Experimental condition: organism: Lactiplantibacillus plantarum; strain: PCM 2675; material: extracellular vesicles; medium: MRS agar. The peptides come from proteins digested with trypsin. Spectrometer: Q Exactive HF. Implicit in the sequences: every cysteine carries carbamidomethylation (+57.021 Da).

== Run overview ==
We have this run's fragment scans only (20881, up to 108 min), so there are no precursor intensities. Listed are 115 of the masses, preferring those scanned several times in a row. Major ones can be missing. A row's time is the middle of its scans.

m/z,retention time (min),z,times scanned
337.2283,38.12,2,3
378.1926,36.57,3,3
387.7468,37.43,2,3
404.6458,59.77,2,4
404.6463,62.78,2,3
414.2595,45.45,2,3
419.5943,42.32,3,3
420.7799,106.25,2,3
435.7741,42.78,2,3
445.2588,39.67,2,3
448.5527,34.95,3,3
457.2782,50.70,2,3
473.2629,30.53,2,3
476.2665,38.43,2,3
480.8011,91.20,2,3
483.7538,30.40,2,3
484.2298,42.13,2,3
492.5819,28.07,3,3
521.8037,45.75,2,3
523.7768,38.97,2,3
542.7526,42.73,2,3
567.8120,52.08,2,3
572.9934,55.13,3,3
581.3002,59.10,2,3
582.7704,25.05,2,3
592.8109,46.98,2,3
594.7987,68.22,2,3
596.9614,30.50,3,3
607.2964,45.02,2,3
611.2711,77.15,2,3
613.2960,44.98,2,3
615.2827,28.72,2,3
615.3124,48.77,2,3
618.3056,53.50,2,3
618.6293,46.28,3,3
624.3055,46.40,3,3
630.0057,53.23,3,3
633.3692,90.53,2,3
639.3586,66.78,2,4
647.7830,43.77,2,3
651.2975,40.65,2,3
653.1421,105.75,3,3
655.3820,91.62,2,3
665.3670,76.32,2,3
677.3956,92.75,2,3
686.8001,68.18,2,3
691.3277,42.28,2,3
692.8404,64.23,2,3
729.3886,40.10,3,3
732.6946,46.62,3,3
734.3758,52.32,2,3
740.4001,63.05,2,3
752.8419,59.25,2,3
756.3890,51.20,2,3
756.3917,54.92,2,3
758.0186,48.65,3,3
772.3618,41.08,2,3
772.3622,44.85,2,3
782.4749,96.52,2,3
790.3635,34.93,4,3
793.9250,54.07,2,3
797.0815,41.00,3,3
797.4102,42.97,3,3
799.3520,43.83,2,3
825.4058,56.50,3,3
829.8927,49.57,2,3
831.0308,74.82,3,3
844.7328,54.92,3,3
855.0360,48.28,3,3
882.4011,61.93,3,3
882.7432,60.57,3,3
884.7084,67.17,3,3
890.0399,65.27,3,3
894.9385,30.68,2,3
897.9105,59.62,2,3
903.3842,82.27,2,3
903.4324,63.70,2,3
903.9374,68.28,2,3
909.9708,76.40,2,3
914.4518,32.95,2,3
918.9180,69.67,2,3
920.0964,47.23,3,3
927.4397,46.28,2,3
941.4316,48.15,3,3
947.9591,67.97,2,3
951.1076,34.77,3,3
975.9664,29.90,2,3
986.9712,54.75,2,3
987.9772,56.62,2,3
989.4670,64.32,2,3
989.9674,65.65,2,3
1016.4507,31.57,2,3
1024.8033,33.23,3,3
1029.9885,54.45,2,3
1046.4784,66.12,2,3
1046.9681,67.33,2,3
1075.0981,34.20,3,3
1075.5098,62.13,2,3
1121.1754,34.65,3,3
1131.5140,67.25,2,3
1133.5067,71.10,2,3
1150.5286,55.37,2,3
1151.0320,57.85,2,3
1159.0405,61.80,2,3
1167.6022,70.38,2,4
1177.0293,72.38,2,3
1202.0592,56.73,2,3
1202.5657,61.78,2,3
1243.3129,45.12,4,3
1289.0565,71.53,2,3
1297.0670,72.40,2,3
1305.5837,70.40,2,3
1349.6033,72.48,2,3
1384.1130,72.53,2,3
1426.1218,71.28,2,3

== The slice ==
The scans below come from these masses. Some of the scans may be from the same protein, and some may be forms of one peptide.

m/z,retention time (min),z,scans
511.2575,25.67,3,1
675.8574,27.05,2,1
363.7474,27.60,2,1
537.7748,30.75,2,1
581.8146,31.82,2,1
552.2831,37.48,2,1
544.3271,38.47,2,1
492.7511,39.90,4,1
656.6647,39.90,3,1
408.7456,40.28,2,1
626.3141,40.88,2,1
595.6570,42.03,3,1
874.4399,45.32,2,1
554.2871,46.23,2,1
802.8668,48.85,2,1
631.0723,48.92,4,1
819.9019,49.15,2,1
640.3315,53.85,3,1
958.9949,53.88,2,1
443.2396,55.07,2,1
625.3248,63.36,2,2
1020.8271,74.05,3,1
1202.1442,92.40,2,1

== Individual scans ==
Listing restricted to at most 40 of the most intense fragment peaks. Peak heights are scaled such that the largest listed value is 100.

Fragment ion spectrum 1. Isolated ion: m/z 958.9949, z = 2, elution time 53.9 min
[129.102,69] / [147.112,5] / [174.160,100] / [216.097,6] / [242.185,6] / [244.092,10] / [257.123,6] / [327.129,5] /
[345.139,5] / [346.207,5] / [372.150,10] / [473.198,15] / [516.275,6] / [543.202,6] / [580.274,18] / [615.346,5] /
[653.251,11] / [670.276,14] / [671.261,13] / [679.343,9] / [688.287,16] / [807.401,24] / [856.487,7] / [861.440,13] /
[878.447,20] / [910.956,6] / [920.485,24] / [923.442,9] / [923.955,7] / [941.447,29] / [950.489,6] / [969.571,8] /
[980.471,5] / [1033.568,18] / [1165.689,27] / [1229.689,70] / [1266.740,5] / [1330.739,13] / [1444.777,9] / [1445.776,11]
Match: GAQDTNTPVIIQVSM[+15.9949]GAAK, 0.99
From: Class II fructose-1,6-bisphosphate aldolase (fba, A0A241RNR8, Lactiplantibacillus pentosus)
Peak assignments:
ion	m/z
y12	1229.689
y1-H2O	129.102
y12-CH4SO	1165.689
y9	920.485
y8	807.401
y6	580.274
y10	1033.568
b7	688.287
b5	473.198
b7-H2O	670.276
y13	1330.739
b7-NH3	671.261
y14 M+1	1445.776
b4	372.150
QD internal	244.092
y14	1444.777
y7	679.343
y10-CH4SO	969.571
y9-CH4SO	856.487
b3	257.123
y6-CH4SO	516.275
TN internal	216.097
QDT internal	345.139
y12++	615.346
y13-CH4SO	1266.740
QDT-H2O internal	327.129
y4	346.207
b10-NH3	980.471
y1	147.112

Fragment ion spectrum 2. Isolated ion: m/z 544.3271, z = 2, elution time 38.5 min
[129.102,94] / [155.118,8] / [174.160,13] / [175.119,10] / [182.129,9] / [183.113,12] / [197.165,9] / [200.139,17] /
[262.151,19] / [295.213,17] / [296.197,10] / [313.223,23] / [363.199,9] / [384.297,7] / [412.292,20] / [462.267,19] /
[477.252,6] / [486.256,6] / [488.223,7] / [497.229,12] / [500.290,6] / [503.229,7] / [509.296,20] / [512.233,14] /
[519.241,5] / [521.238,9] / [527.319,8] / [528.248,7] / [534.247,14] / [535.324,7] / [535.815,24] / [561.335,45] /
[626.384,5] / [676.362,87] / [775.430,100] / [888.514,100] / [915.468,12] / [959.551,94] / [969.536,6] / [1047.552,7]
Match: KAIVDVVTSR, 0.99
From: Class II fructose-1,6-bisphosphate aldolase (fba, A0A241RNR8, Lactiplantibacillus pentosus)
Peak assignments:
ion	m/z
y8	888.514
y7	775.430
y9	959.551
y6	676.362
y5	561.335
parent-NH3++	535.815
b3	313.223
b4	412.292
y4	462.267
y2	262.151
b3-H2O	295.213
b2	200.139
b2-NH3	183.113
b3-NH3	296.197
y1	175.119
b2-H2O	182.129
y3	363.199
b5	527.319
a4	384.297
parent-H2O++	535.324
b6	626.384

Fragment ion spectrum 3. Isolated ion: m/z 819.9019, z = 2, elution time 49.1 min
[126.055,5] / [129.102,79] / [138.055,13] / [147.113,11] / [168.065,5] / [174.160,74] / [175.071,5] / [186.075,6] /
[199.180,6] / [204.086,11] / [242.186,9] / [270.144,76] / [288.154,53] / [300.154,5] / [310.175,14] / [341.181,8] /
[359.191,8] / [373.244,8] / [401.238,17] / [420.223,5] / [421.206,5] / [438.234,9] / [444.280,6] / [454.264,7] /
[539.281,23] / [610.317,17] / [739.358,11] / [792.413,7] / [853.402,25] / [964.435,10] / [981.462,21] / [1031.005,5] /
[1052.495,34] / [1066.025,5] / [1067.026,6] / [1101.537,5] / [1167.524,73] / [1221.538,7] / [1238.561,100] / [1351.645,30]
Match: SSIIADAQNEATQYK, 0.99
From: a variant or close relative of ATP synthase subunit b (atpF, Q88UT9, Lactiplantibacillus plantarum)
Peak assignments:
ion	m/z
y11	1238.561
y1-H2O	129.102
b3-H2O	270.144
y10	1167.524
b3	288.154
y9	1052.495
y12	1351.645
y7	853.402
y4	539.281
y8	981.462
y5	610.317
b4	401.238
y2	310.175
y6	739.358
y1	147.113
y8-NH3	964.435
y3	438.234
a4	373.244
y11-NH3	1221.538
b5-H2O	454.264
y3-H2O	420.223
y3-NH3	421.206
b2	175.071
IAD internal	300.154

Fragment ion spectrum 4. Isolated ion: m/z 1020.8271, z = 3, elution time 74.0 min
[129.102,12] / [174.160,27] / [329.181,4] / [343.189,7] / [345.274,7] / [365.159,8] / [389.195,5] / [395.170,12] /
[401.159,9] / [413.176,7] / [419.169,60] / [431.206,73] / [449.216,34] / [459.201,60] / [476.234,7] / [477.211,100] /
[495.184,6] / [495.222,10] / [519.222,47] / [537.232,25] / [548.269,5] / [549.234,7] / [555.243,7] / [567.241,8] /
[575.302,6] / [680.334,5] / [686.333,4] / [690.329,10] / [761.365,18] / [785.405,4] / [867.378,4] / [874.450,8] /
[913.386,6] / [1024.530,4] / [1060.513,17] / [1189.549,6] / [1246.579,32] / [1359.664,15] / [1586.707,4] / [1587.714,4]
Match: GISVEAEVGSIGGEEDGIIGEGELADVEEAK as its M+2 isotope, 0.90
From: Class II fructose-1,6-bisphosphate aldolase (fba, A0A241RNR8, Lactiplantibacillus pentosus)
Peak assignments:
ion	m/z
y12	1246.579
y7	761.365
y10	1060.513
y13	1359.664
y1-H2O	129.102
y6	690.329
y8	874.450
y4	476.234
y11	1189.549
y5	575.302
y13++	680.334
b17 M+1	1587.714
b8	785.405
b7	686.333
b17	1586.707
b11-H2O	1024.530
y3-H2O	329.181

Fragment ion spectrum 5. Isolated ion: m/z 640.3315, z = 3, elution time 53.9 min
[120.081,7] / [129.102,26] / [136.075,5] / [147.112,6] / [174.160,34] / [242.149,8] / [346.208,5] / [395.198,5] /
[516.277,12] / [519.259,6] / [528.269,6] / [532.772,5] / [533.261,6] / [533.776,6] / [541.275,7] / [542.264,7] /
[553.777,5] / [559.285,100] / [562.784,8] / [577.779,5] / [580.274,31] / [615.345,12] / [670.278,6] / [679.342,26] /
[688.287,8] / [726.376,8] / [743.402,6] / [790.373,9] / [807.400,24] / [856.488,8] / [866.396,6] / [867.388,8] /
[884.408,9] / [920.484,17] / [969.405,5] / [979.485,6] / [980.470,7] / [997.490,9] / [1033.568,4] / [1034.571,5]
Match: GAQDTNTPVIIQVSM[+15.9949]GAAK as its M+2 isotope, 0.90
From: Class II fructose-1,6-bisphosphate aldolase (fba, A0A241RNR8, Lactiplantibacillus pentosus)
Peak assignments:
ion	m/z
y6	580.274
y1-H2O	129.102
y7	679.342
y8	807.400
y9	920.484
y6-CH4SO	516.277
y12++	615.345
b9	884.408
b10	997.490
y8-NH3	790.373
IQ internal	242.149
b7	688.287
b9-NH3	867.388
y9-CH4SO	856.488
b10-NH3	980.470
y1	147.112
b9-H2O	866.396
b10-H2O	979.485
b7-H2O	670.278
y8-CH4SO	743.402
y8-H2O++	395.198
y4	346.208
y10 M+1	1034.571
y10	1033.568

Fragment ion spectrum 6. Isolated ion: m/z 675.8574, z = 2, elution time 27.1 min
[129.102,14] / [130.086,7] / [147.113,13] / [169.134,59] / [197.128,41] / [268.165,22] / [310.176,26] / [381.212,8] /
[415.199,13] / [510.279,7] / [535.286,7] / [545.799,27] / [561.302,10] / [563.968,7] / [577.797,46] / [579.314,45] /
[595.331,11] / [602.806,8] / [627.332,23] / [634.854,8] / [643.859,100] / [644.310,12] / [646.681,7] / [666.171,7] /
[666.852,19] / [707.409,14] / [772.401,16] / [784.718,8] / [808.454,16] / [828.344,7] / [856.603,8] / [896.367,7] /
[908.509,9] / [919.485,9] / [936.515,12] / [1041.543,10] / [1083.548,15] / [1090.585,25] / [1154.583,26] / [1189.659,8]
Match: not identified

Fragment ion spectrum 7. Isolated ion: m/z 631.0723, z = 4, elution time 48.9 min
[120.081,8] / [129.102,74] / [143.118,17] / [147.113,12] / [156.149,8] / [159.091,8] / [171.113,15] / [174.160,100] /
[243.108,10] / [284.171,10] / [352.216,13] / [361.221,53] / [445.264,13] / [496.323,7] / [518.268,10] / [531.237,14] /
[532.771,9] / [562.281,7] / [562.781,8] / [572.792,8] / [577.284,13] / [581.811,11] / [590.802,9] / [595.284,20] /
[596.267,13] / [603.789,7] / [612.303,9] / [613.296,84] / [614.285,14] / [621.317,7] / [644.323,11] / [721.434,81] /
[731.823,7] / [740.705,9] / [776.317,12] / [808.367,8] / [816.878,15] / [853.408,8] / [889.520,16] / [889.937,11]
Match: VANQDFENAIEKGTDPAPQVIHK, 0.90
From: Metal ABC transporter solute-binding protein (JH395_02760, A0A0G9GSW8, Lactiplantibacillus plantarum)
Peak assignments:
ion	m/z
y6	721.434
y1-H2O	129.102
y6++	361.221
a2	143.118
y8	889.520
b2	171.113
b15++	816.878
y8++	445.264
y1	147.113
y11++	581.811
y2	284.171
immonium F	120.081
b15-NH3++	808.367
y4	496.323

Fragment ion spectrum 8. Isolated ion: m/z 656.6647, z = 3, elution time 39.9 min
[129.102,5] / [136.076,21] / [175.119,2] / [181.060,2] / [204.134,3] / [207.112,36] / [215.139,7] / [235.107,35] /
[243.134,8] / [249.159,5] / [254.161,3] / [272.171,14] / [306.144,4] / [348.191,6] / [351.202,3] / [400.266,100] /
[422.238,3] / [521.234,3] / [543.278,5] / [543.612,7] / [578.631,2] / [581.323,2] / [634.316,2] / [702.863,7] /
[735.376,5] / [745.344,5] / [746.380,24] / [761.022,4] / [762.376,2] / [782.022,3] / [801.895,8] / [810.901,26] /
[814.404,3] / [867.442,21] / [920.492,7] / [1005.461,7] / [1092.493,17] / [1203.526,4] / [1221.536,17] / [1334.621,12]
Match: AYIESGADQIGKGYDPRK, 0.90
From: Class II fructose-1,6-bisphosphate aldolase (fba, A0A241RNR8, Lactiplantibacillus pentosus)
Peak assignments:
ion	m/z
y3	400.266
a2	207.112
b2	235.107
y15++	810.901
y14++	746.380
y16++	867.442
immonium Y	136.076
y15-H2O++	801.895
IE internal	243.134
IE-CO internal	215.139
y8	920.492
y13++	702.863
b3	348.191
y6	735.376
y1-H2O	129.102
PR internal	254.161
y10++	581.323
y16+++	578.631

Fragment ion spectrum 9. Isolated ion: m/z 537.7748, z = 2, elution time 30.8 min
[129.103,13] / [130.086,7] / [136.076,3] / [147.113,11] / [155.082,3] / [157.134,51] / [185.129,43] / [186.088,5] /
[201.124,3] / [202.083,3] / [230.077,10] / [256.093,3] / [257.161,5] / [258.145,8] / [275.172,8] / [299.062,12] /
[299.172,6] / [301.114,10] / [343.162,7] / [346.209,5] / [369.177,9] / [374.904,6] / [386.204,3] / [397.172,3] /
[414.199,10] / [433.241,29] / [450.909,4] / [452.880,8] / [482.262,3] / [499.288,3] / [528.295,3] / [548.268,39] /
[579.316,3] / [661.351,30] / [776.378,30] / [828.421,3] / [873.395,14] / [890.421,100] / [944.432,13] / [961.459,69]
Match: IANDIDSAQK, 0.99
From: ATP synthase subunit b (atpF, Q88UT9, Lactiplantibacillus plantarum)
Peak assignments:
ion	m/z
y8	890.421
y9	961.459
a2	157.134
b2	185.129
y5	548.268
y6	661.351
y7	776.378
y4	433.241
y8-NH3	873.395
y1-H2O	129.103
y9-NH3	944.432
y1	147.113
AND internal	301.114
ND internal	230.077
b4	414.199
y2	275.172
y2-NH3	258.145
NDI internal	343.162
y1-NH3	130.086
b3	299.172
AN internal	186.088
y3	346.209
y2-H2O	257.161
b4-NH3	397.172
ND-CO internal	202.083
a4	386.204

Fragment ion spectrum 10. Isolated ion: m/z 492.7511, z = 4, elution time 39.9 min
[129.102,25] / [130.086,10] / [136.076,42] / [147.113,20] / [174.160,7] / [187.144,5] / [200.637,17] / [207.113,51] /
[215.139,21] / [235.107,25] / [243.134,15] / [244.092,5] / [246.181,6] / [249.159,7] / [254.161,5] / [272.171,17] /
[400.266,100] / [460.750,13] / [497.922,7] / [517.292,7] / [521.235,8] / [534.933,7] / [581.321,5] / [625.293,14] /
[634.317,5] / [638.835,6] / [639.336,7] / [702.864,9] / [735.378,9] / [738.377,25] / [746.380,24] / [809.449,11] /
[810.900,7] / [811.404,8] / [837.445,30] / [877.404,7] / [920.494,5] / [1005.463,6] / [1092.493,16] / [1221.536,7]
Same neutral mass as scan 8, at another charge and at about the same time. The peaks in common include that scan's b2, y3, y6, y8, y10++, y13++, y14++ and y15++.
Match: AYIESGADQIGKGYDPRK, 0.99
From: Class II fructose-1,6-bisphosphate aldolase (fba, A0A241RNR8, Lactiplantibacillus pentosus)
Peak assignments:
ion	m/z
y3	400.266
a2	207.113
immonium Y	136.076
b2	235.107
y1-H2O	129.102
y14++	746.380
IE-CO internal	215.139
y1	147.113
y3++	200.637
IE internal	243.134
y8++	460.750
y1-NH3	130.086
y13++	702.864
y6	735.378
y15++ M+1	811.404
y15++	810.900
y11++ M+1	639.336
y14+++	497.922
y9++	517.292
y11++	638.835
y10++	581.321
DQ internal	244.092
PR internal	254.161
y8	920.494

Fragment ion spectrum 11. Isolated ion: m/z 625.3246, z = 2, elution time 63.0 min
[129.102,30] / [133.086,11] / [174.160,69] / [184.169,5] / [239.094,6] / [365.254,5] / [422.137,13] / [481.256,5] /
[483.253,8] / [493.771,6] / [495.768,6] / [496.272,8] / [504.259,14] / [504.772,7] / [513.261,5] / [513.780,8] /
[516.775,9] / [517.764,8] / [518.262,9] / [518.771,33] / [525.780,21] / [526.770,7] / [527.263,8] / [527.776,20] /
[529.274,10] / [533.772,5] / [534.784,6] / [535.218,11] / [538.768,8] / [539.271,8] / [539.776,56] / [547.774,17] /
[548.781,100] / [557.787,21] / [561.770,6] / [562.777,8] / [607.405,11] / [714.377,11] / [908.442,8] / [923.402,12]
Match: unknown

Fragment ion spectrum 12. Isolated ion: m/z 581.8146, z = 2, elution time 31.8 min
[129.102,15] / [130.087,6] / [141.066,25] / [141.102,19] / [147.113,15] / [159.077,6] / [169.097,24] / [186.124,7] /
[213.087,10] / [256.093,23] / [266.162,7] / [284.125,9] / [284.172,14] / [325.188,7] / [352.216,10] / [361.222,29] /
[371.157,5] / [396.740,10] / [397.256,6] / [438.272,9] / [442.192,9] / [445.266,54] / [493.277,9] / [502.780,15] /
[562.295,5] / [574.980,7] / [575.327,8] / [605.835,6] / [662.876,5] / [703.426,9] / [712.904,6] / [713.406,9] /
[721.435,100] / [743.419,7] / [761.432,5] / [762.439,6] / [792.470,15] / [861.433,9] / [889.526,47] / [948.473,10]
Relative to scan 7, the neutral mass is about 1358.65 Da lighter. Shared peaks include scan 7's y1, y2, y6, y6++, y8 and y8++.
Match: GTDPAPQVIHK, 0.99
From: Metal ABC transporter solute-binding protein (JH395_02760, A0A0G9GSW8, Lactiplantibacillus plantarum)
Peak assignments:
ion	m/z
y6	721.435
y8++	445.266
y8	889.526
y6++	361.222
b2-H2O	141.066
PA internal	169.097
b3-H2O	256.093
PA-CO internal	141.102
y7	792.470
y1	147.113
y1-H2O	129.102
y9++	502.780
y2	284.172
y7++	396.740
DP internal	213.087
PAPQV internal	493.277
DPA internal	284.125
PQVI internal	438.272
b5	442.192
PQVIH internal	575.327
y2-H2O	266.162
PQV internal	325.188
y3	397.256
b2	159.077
y1-NH3	130.087
b4	371.157

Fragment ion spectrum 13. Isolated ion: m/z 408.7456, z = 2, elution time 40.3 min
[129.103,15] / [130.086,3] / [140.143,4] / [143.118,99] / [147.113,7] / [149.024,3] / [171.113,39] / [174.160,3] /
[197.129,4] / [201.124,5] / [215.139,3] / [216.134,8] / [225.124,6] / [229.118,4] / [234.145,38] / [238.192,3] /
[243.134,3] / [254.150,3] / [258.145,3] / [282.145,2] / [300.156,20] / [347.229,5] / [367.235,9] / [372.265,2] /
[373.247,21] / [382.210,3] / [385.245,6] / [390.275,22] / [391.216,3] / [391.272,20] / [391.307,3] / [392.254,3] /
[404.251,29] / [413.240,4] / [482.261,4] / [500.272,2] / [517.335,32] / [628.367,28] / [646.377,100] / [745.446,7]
Match: AVELGISK, 0.99
From: Class II fructose-1,6-bisphosphate aldolase (fba, A0A241RNR8, Lactiplantibacillus pentosus)
Peak assignments:
ion	m/z
y6	646.377
a2	143.118
b2	171.113
y2	234.145
y5	517.335
y4	404.251
y6-H2O	628.367
b3	300.156
y1-H2O	129.103
y2-H2O	216.134
y7	745.446
y1	147.113
a4	385.245
EL-H2O internal	225.124
IS internal	201.124
y3	347.229
VE internal	229.118
b4	413.240
y1-NH3	130.086
EL-CO internal	215.139
EL internal	243.134
GIS internal	258.145
b3-H2O	282.145

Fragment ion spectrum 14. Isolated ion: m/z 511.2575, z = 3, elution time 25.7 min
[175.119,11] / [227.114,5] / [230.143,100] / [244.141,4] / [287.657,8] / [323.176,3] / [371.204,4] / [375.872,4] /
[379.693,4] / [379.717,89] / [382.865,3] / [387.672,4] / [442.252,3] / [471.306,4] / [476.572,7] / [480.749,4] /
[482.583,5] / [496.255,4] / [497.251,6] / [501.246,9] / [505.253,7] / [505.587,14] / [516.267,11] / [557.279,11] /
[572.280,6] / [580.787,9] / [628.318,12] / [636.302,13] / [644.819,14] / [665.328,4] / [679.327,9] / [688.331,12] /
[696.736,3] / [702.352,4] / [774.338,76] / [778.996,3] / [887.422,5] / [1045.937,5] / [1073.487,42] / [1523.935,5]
Match: SRQEASDLADQRR, 0.99
From: ATP synthase subunit b (atpF, Q88UT9, Lactiplantibacillus plantarum)
Peak assignments:
ion	m/z
y3++	230.143
y6++	379.717
b7	774.338
b10	1073.487
parent-NH3+++	505.587
y11++	644.819
y11-NH3++	636.302
y5-NH3	628.318
y1	175.119
y9++	516.267
y4-NH3	557.279
b4	501.246
b12++	679.327
y10++	580.787
y4++	287.657
parent-H2O+++	505.253
b5	572.280
b2-NH3	227.114
b8	887.422
b7++	387.672
b2	244.141
y8++	480.749
y6-NH3++	371.204
y3-NH3	442.252
y5++	323.176

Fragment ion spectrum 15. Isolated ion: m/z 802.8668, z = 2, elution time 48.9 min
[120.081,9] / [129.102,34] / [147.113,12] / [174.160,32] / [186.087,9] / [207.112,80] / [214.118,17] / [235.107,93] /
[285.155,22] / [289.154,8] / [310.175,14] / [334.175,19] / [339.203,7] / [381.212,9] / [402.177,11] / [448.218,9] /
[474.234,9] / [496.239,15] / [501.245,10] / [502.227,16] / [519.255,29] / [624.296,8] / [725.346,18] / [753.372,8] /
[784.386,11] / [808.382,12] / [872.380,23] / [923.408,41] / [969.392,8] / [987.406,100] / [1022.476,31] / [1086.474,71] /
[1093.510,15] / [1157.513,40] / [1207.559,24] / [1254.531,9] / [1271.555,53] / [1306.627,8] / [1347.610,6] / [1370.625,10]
Match: SFVNAVDM[+15.9949]TQDAYK, 0.99
From: Class II fructose-1,6-bisphosphate aldolase (fba, A0A241RNR8, Lactiplantibacillus pentosus)
Peak assignments:
ion	m/z
y8	987.406
b2	235.107
a2	207.112
y9	1086.474
y11	1271.555
y8-CH4SO	923.408
y10	1157.513
y1-H2O	129.102
y9-CH4SO	1022.476
b5	519.255
y11-CH4SO	1207.559
y7	872.380
VNA internal	285.155
b3	334.175
y6	725.346
VN internal	214.118
b5-NH3	502.227
y4	496.239
y10-CH4SO	1093.510
y2	310.175
y7-CH4SO	808.382
y1	147.113
y12	1370.625
b5-H2O	501.245
immonium F	120.081
y3	381.212
y11-NH3	1254.531
NA internal	186.087
b4	448.218
y5	624.296
y12-CH4SO	1306.627
y8-H2O	969.392

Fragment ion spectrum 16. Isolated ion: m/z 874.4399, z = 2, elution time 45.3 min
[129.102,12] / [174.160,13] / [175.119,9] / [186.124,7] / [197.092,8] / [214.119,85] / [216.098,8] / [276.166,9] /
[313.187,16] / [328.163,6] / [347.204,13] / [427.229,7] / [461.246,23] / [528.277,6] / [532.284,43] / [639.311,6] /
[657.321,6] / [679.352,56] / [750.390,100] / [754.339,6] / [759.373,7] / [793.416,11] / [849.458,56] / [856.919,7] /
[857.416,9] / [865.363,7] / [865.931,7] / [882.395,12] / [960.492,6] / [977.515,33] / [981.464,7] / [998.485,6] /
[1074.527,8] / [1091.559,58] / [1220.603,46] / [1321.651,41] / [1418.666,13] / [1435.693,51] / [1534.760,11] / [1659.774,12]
Match: VNVNTENQVAFANATR, 0.99
From: Class II fructose-1,6-bisphosphate aldolase (fba, A0A241RNR8, Lactiplantibacillus pentosus)
Peak assignments:
ion	m/z
y7	750.390
b2	214.119
y10	1091.559
y8	849.458
y6	679.352
y13	1435.693
y11	1220.603
y5	532.284
y12	1321.651
y9	977.515
y4	461.246
b3	313.187
y3	347.204
y13-NH3	1418.666
b8-NH3	882.395
y14	1534.760
y1	175.119
y2	276.166
y10-NH3	1074.527
b2-NH3	197.092
NT internal	216.098
a2	186.124
b9-NH3	981.464
y14-NH3++	759.373
parent-NH3++	865.931
b4	427.229
b5	528.277
b9	998.485
NVN internal	328.163
y9-NH3	960.492
b6	657.321
b6-H2O	639.311
b7-NH3	754.339

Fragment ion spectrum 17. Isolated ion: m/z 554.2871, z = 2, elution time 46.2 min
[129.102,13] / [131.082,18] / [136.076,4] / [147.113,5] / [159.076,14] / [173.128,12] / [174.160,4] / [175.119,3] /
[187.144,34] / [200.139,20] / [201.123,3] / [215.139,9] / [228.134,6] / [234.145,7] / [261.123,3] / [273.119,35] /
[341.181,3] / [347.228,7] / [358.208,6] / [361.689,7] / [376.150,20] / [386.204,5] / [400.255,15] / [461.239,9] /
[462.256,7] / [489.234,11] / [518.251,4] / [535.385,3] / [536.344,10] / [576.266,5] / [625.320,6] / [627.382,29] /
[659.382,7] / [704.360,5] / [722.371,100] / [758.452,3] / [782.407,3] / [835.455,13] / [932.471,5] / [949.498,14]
Match: SANLPYDISK, 0.99
From: Uncharacterized protein (LPJSA22_02813, A0A1E3KV96, Lactiplantibacillus plantarum)
Peak assignments:
ion	m/z
y6	722.371
b3	273.119
PYD internal	376.150
NL-CO internal	200.139
a2	131.082
b2	159.076
y8	949.498
y1-H2O	129.102
y7	835.455
IS-CO internal	173.128
LPYD internal	489.234
y2	234.145
y3	347.228
y6++	361.689
y4	462.256
NL internal	228.134
a4	358.208
y5	625.320
y8-NH3	932.471
y6-H2O	704.360
b4	386.204
PYDIS internal	576.266
y1	147.113
immonium Y	136.076
PY internal	261.123
IS internal	201.123

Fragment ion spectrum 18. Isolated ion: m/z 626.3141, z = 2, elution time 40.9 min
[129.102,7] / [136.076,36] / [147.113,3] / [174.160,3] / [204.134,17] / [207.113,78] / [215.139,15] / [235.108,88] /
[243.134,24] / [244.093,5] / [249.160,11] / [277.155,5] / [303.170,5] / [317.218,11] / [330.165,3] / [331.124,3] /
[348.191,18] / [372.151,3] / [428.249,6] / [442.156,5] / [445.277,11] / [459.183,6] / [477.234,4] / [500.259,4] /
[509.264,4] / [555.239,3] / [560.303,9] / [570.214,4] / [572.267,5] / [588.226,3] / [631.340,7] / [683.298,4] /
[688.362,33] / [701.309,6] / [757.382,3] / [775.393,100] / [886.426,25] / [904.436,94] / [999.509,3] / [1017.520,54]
Compared with scan 8, the neutral mass is about 716.36 Da lighter. Recurring here: scan 8's b2 and b3. Moved by the same mass, divided by the ion's charge: that scan's y8 to 204.134 (y2 here), y16++ to 509.264 (y10++ here).
Match: AYIESGADQIGK, 0.99
From: Class II fructose-1,6-bisphosphate aldolase (fba, A0A241RNR8, Lactiplantibacillus pentosus)
Peak assignments:
ion	m/z
y8	775.393
y9	904.436
b2	235.108
a2	207.113
y10	1017.520
immonium Y	136.076
y7	688.362
y9-H2O	886.426
IE internal	243.134
b3	348.191
y2	204.134
IE-CO internal	215.139
y4	445.277
YI-CO internal	249.160
y3	317.218
y5	560.303
y1-H2O	129.102
y6	631.340
y4-NH3	428.249
DQ internal	244.093
YI internal	277.155
y10-H2O++	500.259
b4	477.234
y10++	509.264
IES internal	330.165
SGAD internal	331.124
y10-H2O	999.509
y8-H2O	757.382
GADQ internal	372.151
y1	147.113

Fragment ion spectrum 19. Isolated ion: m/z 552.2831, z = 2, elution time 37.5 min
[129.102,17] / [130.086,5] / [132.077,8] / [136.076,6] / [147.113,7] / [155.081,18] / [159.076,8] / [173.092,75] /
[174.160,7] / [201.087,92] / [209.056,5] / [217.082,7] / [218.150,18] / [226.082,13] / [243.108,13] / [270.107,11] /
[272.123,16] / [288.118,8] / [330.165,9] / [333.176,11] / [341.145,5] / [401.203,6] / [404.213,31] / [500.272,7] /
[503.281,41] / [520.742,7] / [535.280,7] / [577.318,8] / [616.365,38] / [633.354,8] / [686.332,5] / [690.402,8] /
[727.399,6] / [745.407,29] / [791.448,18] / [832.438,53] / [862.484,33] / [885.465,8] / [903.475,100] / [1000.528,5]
Match: AEASEIVADAK, 0.99
From: ATP synthase subunit b (atpF, Q88UT9, Lactiplantibacillus plantarum)
Peak assignments:
ion	m/z
y9	903.475
b2	201.087
a2	173.092
y8	832.438
y5	503.281
y6	616.365
y4	404.213
y7	745.407
y2	218.150
y1-H2O	129.102
b3	272.123
EAS-H2O internal	270.107
y3	333.176
SEI internal	330.165
AS internal	159.076
EAS internal	288.118
y9-H2O	885.465
SE internal	217.082
y1	147.113
y7-H2O	727.399
ASEI internal	401.203
y1-NH3	130.086
b4-H2O	341.145

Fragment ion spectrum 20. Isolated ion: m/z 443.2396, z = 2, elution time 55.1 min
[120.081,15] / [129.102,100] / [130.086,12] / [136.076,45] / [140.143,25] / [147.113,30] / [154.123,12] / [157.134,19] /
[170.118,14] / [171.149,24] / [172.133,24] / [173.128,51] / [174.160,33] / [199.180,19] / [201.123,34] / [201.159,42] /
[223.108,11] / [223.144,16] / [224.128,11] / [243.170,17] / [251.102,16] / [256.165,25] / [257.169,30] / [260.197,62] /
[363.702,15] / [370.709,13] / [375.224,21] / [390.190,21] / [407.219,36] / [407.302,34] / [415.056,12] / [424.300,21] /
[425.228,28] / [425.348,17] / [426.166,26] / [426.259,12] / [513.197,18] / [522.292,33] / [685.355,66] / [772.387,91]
Match: LSYFDLK, 0.99
From: Uncharacterized protein (LPJSA22_02813, A0A1E3KV96, Lactiplantibacillus plantarum)
Peak assignments:
ion	m/z
y1-H2O	129.102
y6	772.387
y5	685.355
y2	260.197
a2	173.128
immonium Y	136.076
b2	201.123
y4	522.292
y1	147.113
YFD internal	426.166
y3	375.224
SYFD internal	513.197
y2-NH3	243.170
SY internal	251.102
immonium F	120.081
y1-NH3	130.086
SY-CO internal	223.108

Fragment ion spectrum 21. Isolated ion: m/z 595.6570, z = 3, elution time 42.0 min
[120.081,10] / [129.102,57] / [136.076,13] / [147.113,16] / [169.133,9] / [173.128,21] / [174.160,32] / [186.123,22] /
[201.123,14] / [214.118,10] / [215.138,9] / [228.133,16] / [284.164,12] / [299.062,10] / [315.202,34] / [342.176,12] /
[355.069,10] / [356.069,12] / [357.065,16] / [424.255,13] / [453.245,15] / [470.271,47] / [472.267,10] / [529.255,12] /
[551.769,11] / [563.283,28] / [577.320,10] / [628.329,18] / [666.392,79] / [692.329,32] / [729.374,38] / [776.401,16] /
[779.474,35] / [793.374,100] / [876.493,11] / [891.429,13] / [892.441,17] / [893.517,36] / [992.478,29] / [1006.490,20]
Match: KNQVPVLNVTETM[+15.9949]PAK, 0.99
From: Metal ABC transporter solute-binding protein (JH395_02760, A0A0G9GSW8, Lactiplantibacillus plantarum)
Peak assignments:
ion	m/z
y7	793.374
b6	666.392
y1-H2O	129.102
b4	470.271
y7-CH4SO	729.374
b8	893.517
b7	779.474
y3	315.202
y6	692.329
y5	563.283
NV-CO internal	186.123
y9	1006.490
y6-CH4SO	628.329
y8	892.441
y1	147.113
QV internal	228.133
b4-NH3	453.245
y2-NH3	201.123
QVPV internal	424.255
b5++	284.164
NQV internal	342.176
b8-NH3	876.493
y10-NH3++	551.769
NV internal	214.118

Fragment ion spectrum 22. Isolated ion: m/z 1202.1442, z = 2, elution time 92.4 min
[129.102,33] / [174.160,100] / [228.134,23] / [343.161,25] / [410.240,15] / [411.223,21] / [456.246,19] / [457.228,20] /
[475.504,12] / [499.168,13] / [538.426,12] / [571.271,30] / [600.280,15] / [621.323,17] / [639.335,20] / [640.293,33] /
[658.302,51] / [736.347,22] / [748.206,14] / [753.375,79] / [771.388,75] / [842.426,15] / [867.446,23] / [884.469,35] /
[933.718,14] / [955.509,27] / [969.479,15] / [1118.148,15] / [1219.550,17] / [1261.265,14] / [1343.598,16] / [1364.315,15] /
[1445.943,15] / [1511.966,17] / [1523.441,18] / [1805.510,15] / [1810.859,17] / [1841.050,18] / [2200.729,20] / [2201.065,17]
Match: NLDLDSIIAEVKAQ[+0.9840]YELIAQR, 0.30 or NLDLDSIIAEVKAQYELIAQ[+0.9840]R, 0.30 or NLDLDSIIAEVKAQYELIAQR as its M+1 isotope, 0.20
A deamidated peptide is hard to tell from a heavier isotope of the unmodified one.
Peak assignments for the leading candidate:
ion	m/z
b7-H2O	753.375
b7	771.388
b6	658.302
b8	884.469
b6-H2O	640.293
b5	571.271
b9	955.509
b3	343.161
b2	228.134
b8-NH3	867.446
LDLD internal	457.228
b4	456.246

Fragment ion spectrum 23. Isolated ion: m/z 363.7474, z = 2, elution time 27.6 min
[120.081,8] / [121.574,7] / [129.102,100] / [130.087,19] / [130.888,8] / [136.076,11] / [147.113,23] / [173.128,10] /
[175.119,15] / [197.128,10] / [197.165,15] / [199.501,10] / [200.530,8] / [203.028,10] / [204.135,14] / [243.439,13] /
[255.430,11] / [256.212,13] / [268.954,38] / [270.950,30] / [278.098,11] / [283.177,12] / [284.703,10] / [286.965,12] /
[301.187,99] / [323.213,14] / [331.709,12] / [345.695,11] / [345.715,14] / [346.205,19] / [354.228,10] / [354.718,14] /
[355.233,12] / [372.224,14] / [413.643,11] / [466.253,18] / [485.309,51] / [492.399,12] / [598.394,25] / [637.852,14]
Match: KLLAPGK, 0.99
From: Class II fructose-1,6-bisphosphate aldolase (fba, A0A241RNR8, Lactiplantibacillus pentosus)
Peak assignments:
ion	m/z
y1-H2O	129.102
y3	301.187
y5	485.309
y6	598.394
y1	147.113
y1-NH3	130.087
y4	372.224
y2	204.135
y3-H2O	283.177
parent-NH3++	355.233

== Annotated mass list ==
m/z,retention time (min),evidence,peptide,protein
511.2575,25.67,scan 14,SRQEASDLADQRR,atpF
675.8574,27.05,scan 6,unknown,-
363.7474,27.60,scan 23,KLLAPGK,fba
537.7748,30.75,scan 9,IANDIDSAQK,atpF
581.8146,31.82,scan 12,GTDPAPQVIHK,Metal ABC transporter solute-binding protein (A0A0G9GSW8)
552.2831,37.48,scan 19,AEASEIVADAK,atpF
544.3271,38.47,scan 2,KAIVDVVTSR,fba
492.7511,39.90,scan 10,AYIESGADQIGKGYDPRK,fba
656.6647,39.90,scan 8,AYIESGADQIGKGYDPRK,fba
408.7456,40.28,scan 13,AVELGISK,fba
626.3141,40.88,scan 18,AYIESGADQIGK,fba
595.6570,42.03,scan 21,KNQVPVLNVTETM[+15.9949]PAK,Metal ABC transporter solute-binding protein (A0A0G9GSW8)
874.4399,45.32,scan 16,VNVNTENQVAFANATR,fba
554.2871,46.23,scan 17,SANLPYDISK,Uncharacterized protein (A0A1E3KV96)
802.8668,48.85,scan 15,SFVNAVDM[+15.9949]TQDAYK,fba
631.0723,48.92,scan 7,VANQDFENAIEKGTDPAPQVIHK,Metal ABC transporter solute-binding protein (A0A0G9GSW8)
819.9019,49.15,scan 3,SSIIADAQNEATQYK,a variant or close relative of atpF
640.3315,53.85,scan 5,GAQDTNTPVIIQVSM[+15.9949]GAAK as its M+2 isotope,fba
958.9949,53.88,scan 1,GAQDTNTPVIIQVSM[+15.9949]GAAK,fba
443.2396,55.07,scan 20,LSYFDLK,Uncharacterized protein (A0A1E3KV96)
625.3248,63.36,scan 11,unknown,-
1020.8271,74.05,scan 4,GISVEAEVGSIGGEEDGIIGEGELADVEEAK as its M+2 isotope,fba
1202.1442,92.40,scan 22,NLDLDSIIAEVKAQ[+0.9840]YELIAQR (only a guess),-

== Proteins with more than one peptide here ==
- Scans 1, 2, 4, 5, 8, 10, 13, 15, 16, 18 and 23: 9 peptides of Class II fructose-1,6-bisphosphate aldolase (fba, A0A241RNR8, Lactiplantibacillus pentosus). These scans cover residues 2-15, 37-55, 130-160 and 220-277 of its 287 residues.
- Scans 3, 9, 14 and 19: 4 peptides of ATP synthase subunit b (atpF, Q88UT9, Lactiplantibacillus plantarum) or of its close relatives.
- Scans 7, 12 and 21: 3 peptides of Metal ABC transporter solute-binding protein (JH395_02760, A0A0G9GSW8, Lactiplantibacillus plantarum). These scans cover residues 207-229 and 262-277 of its 297 residues.
- Scans 17 and 20: 2 peptides of Uncharacterized protein (LPJSA22_02813, A0A1E3KV96, Lactiplantibacillus plantarum). These scans cover residues 49-55 and 102-111 of its 353 residues.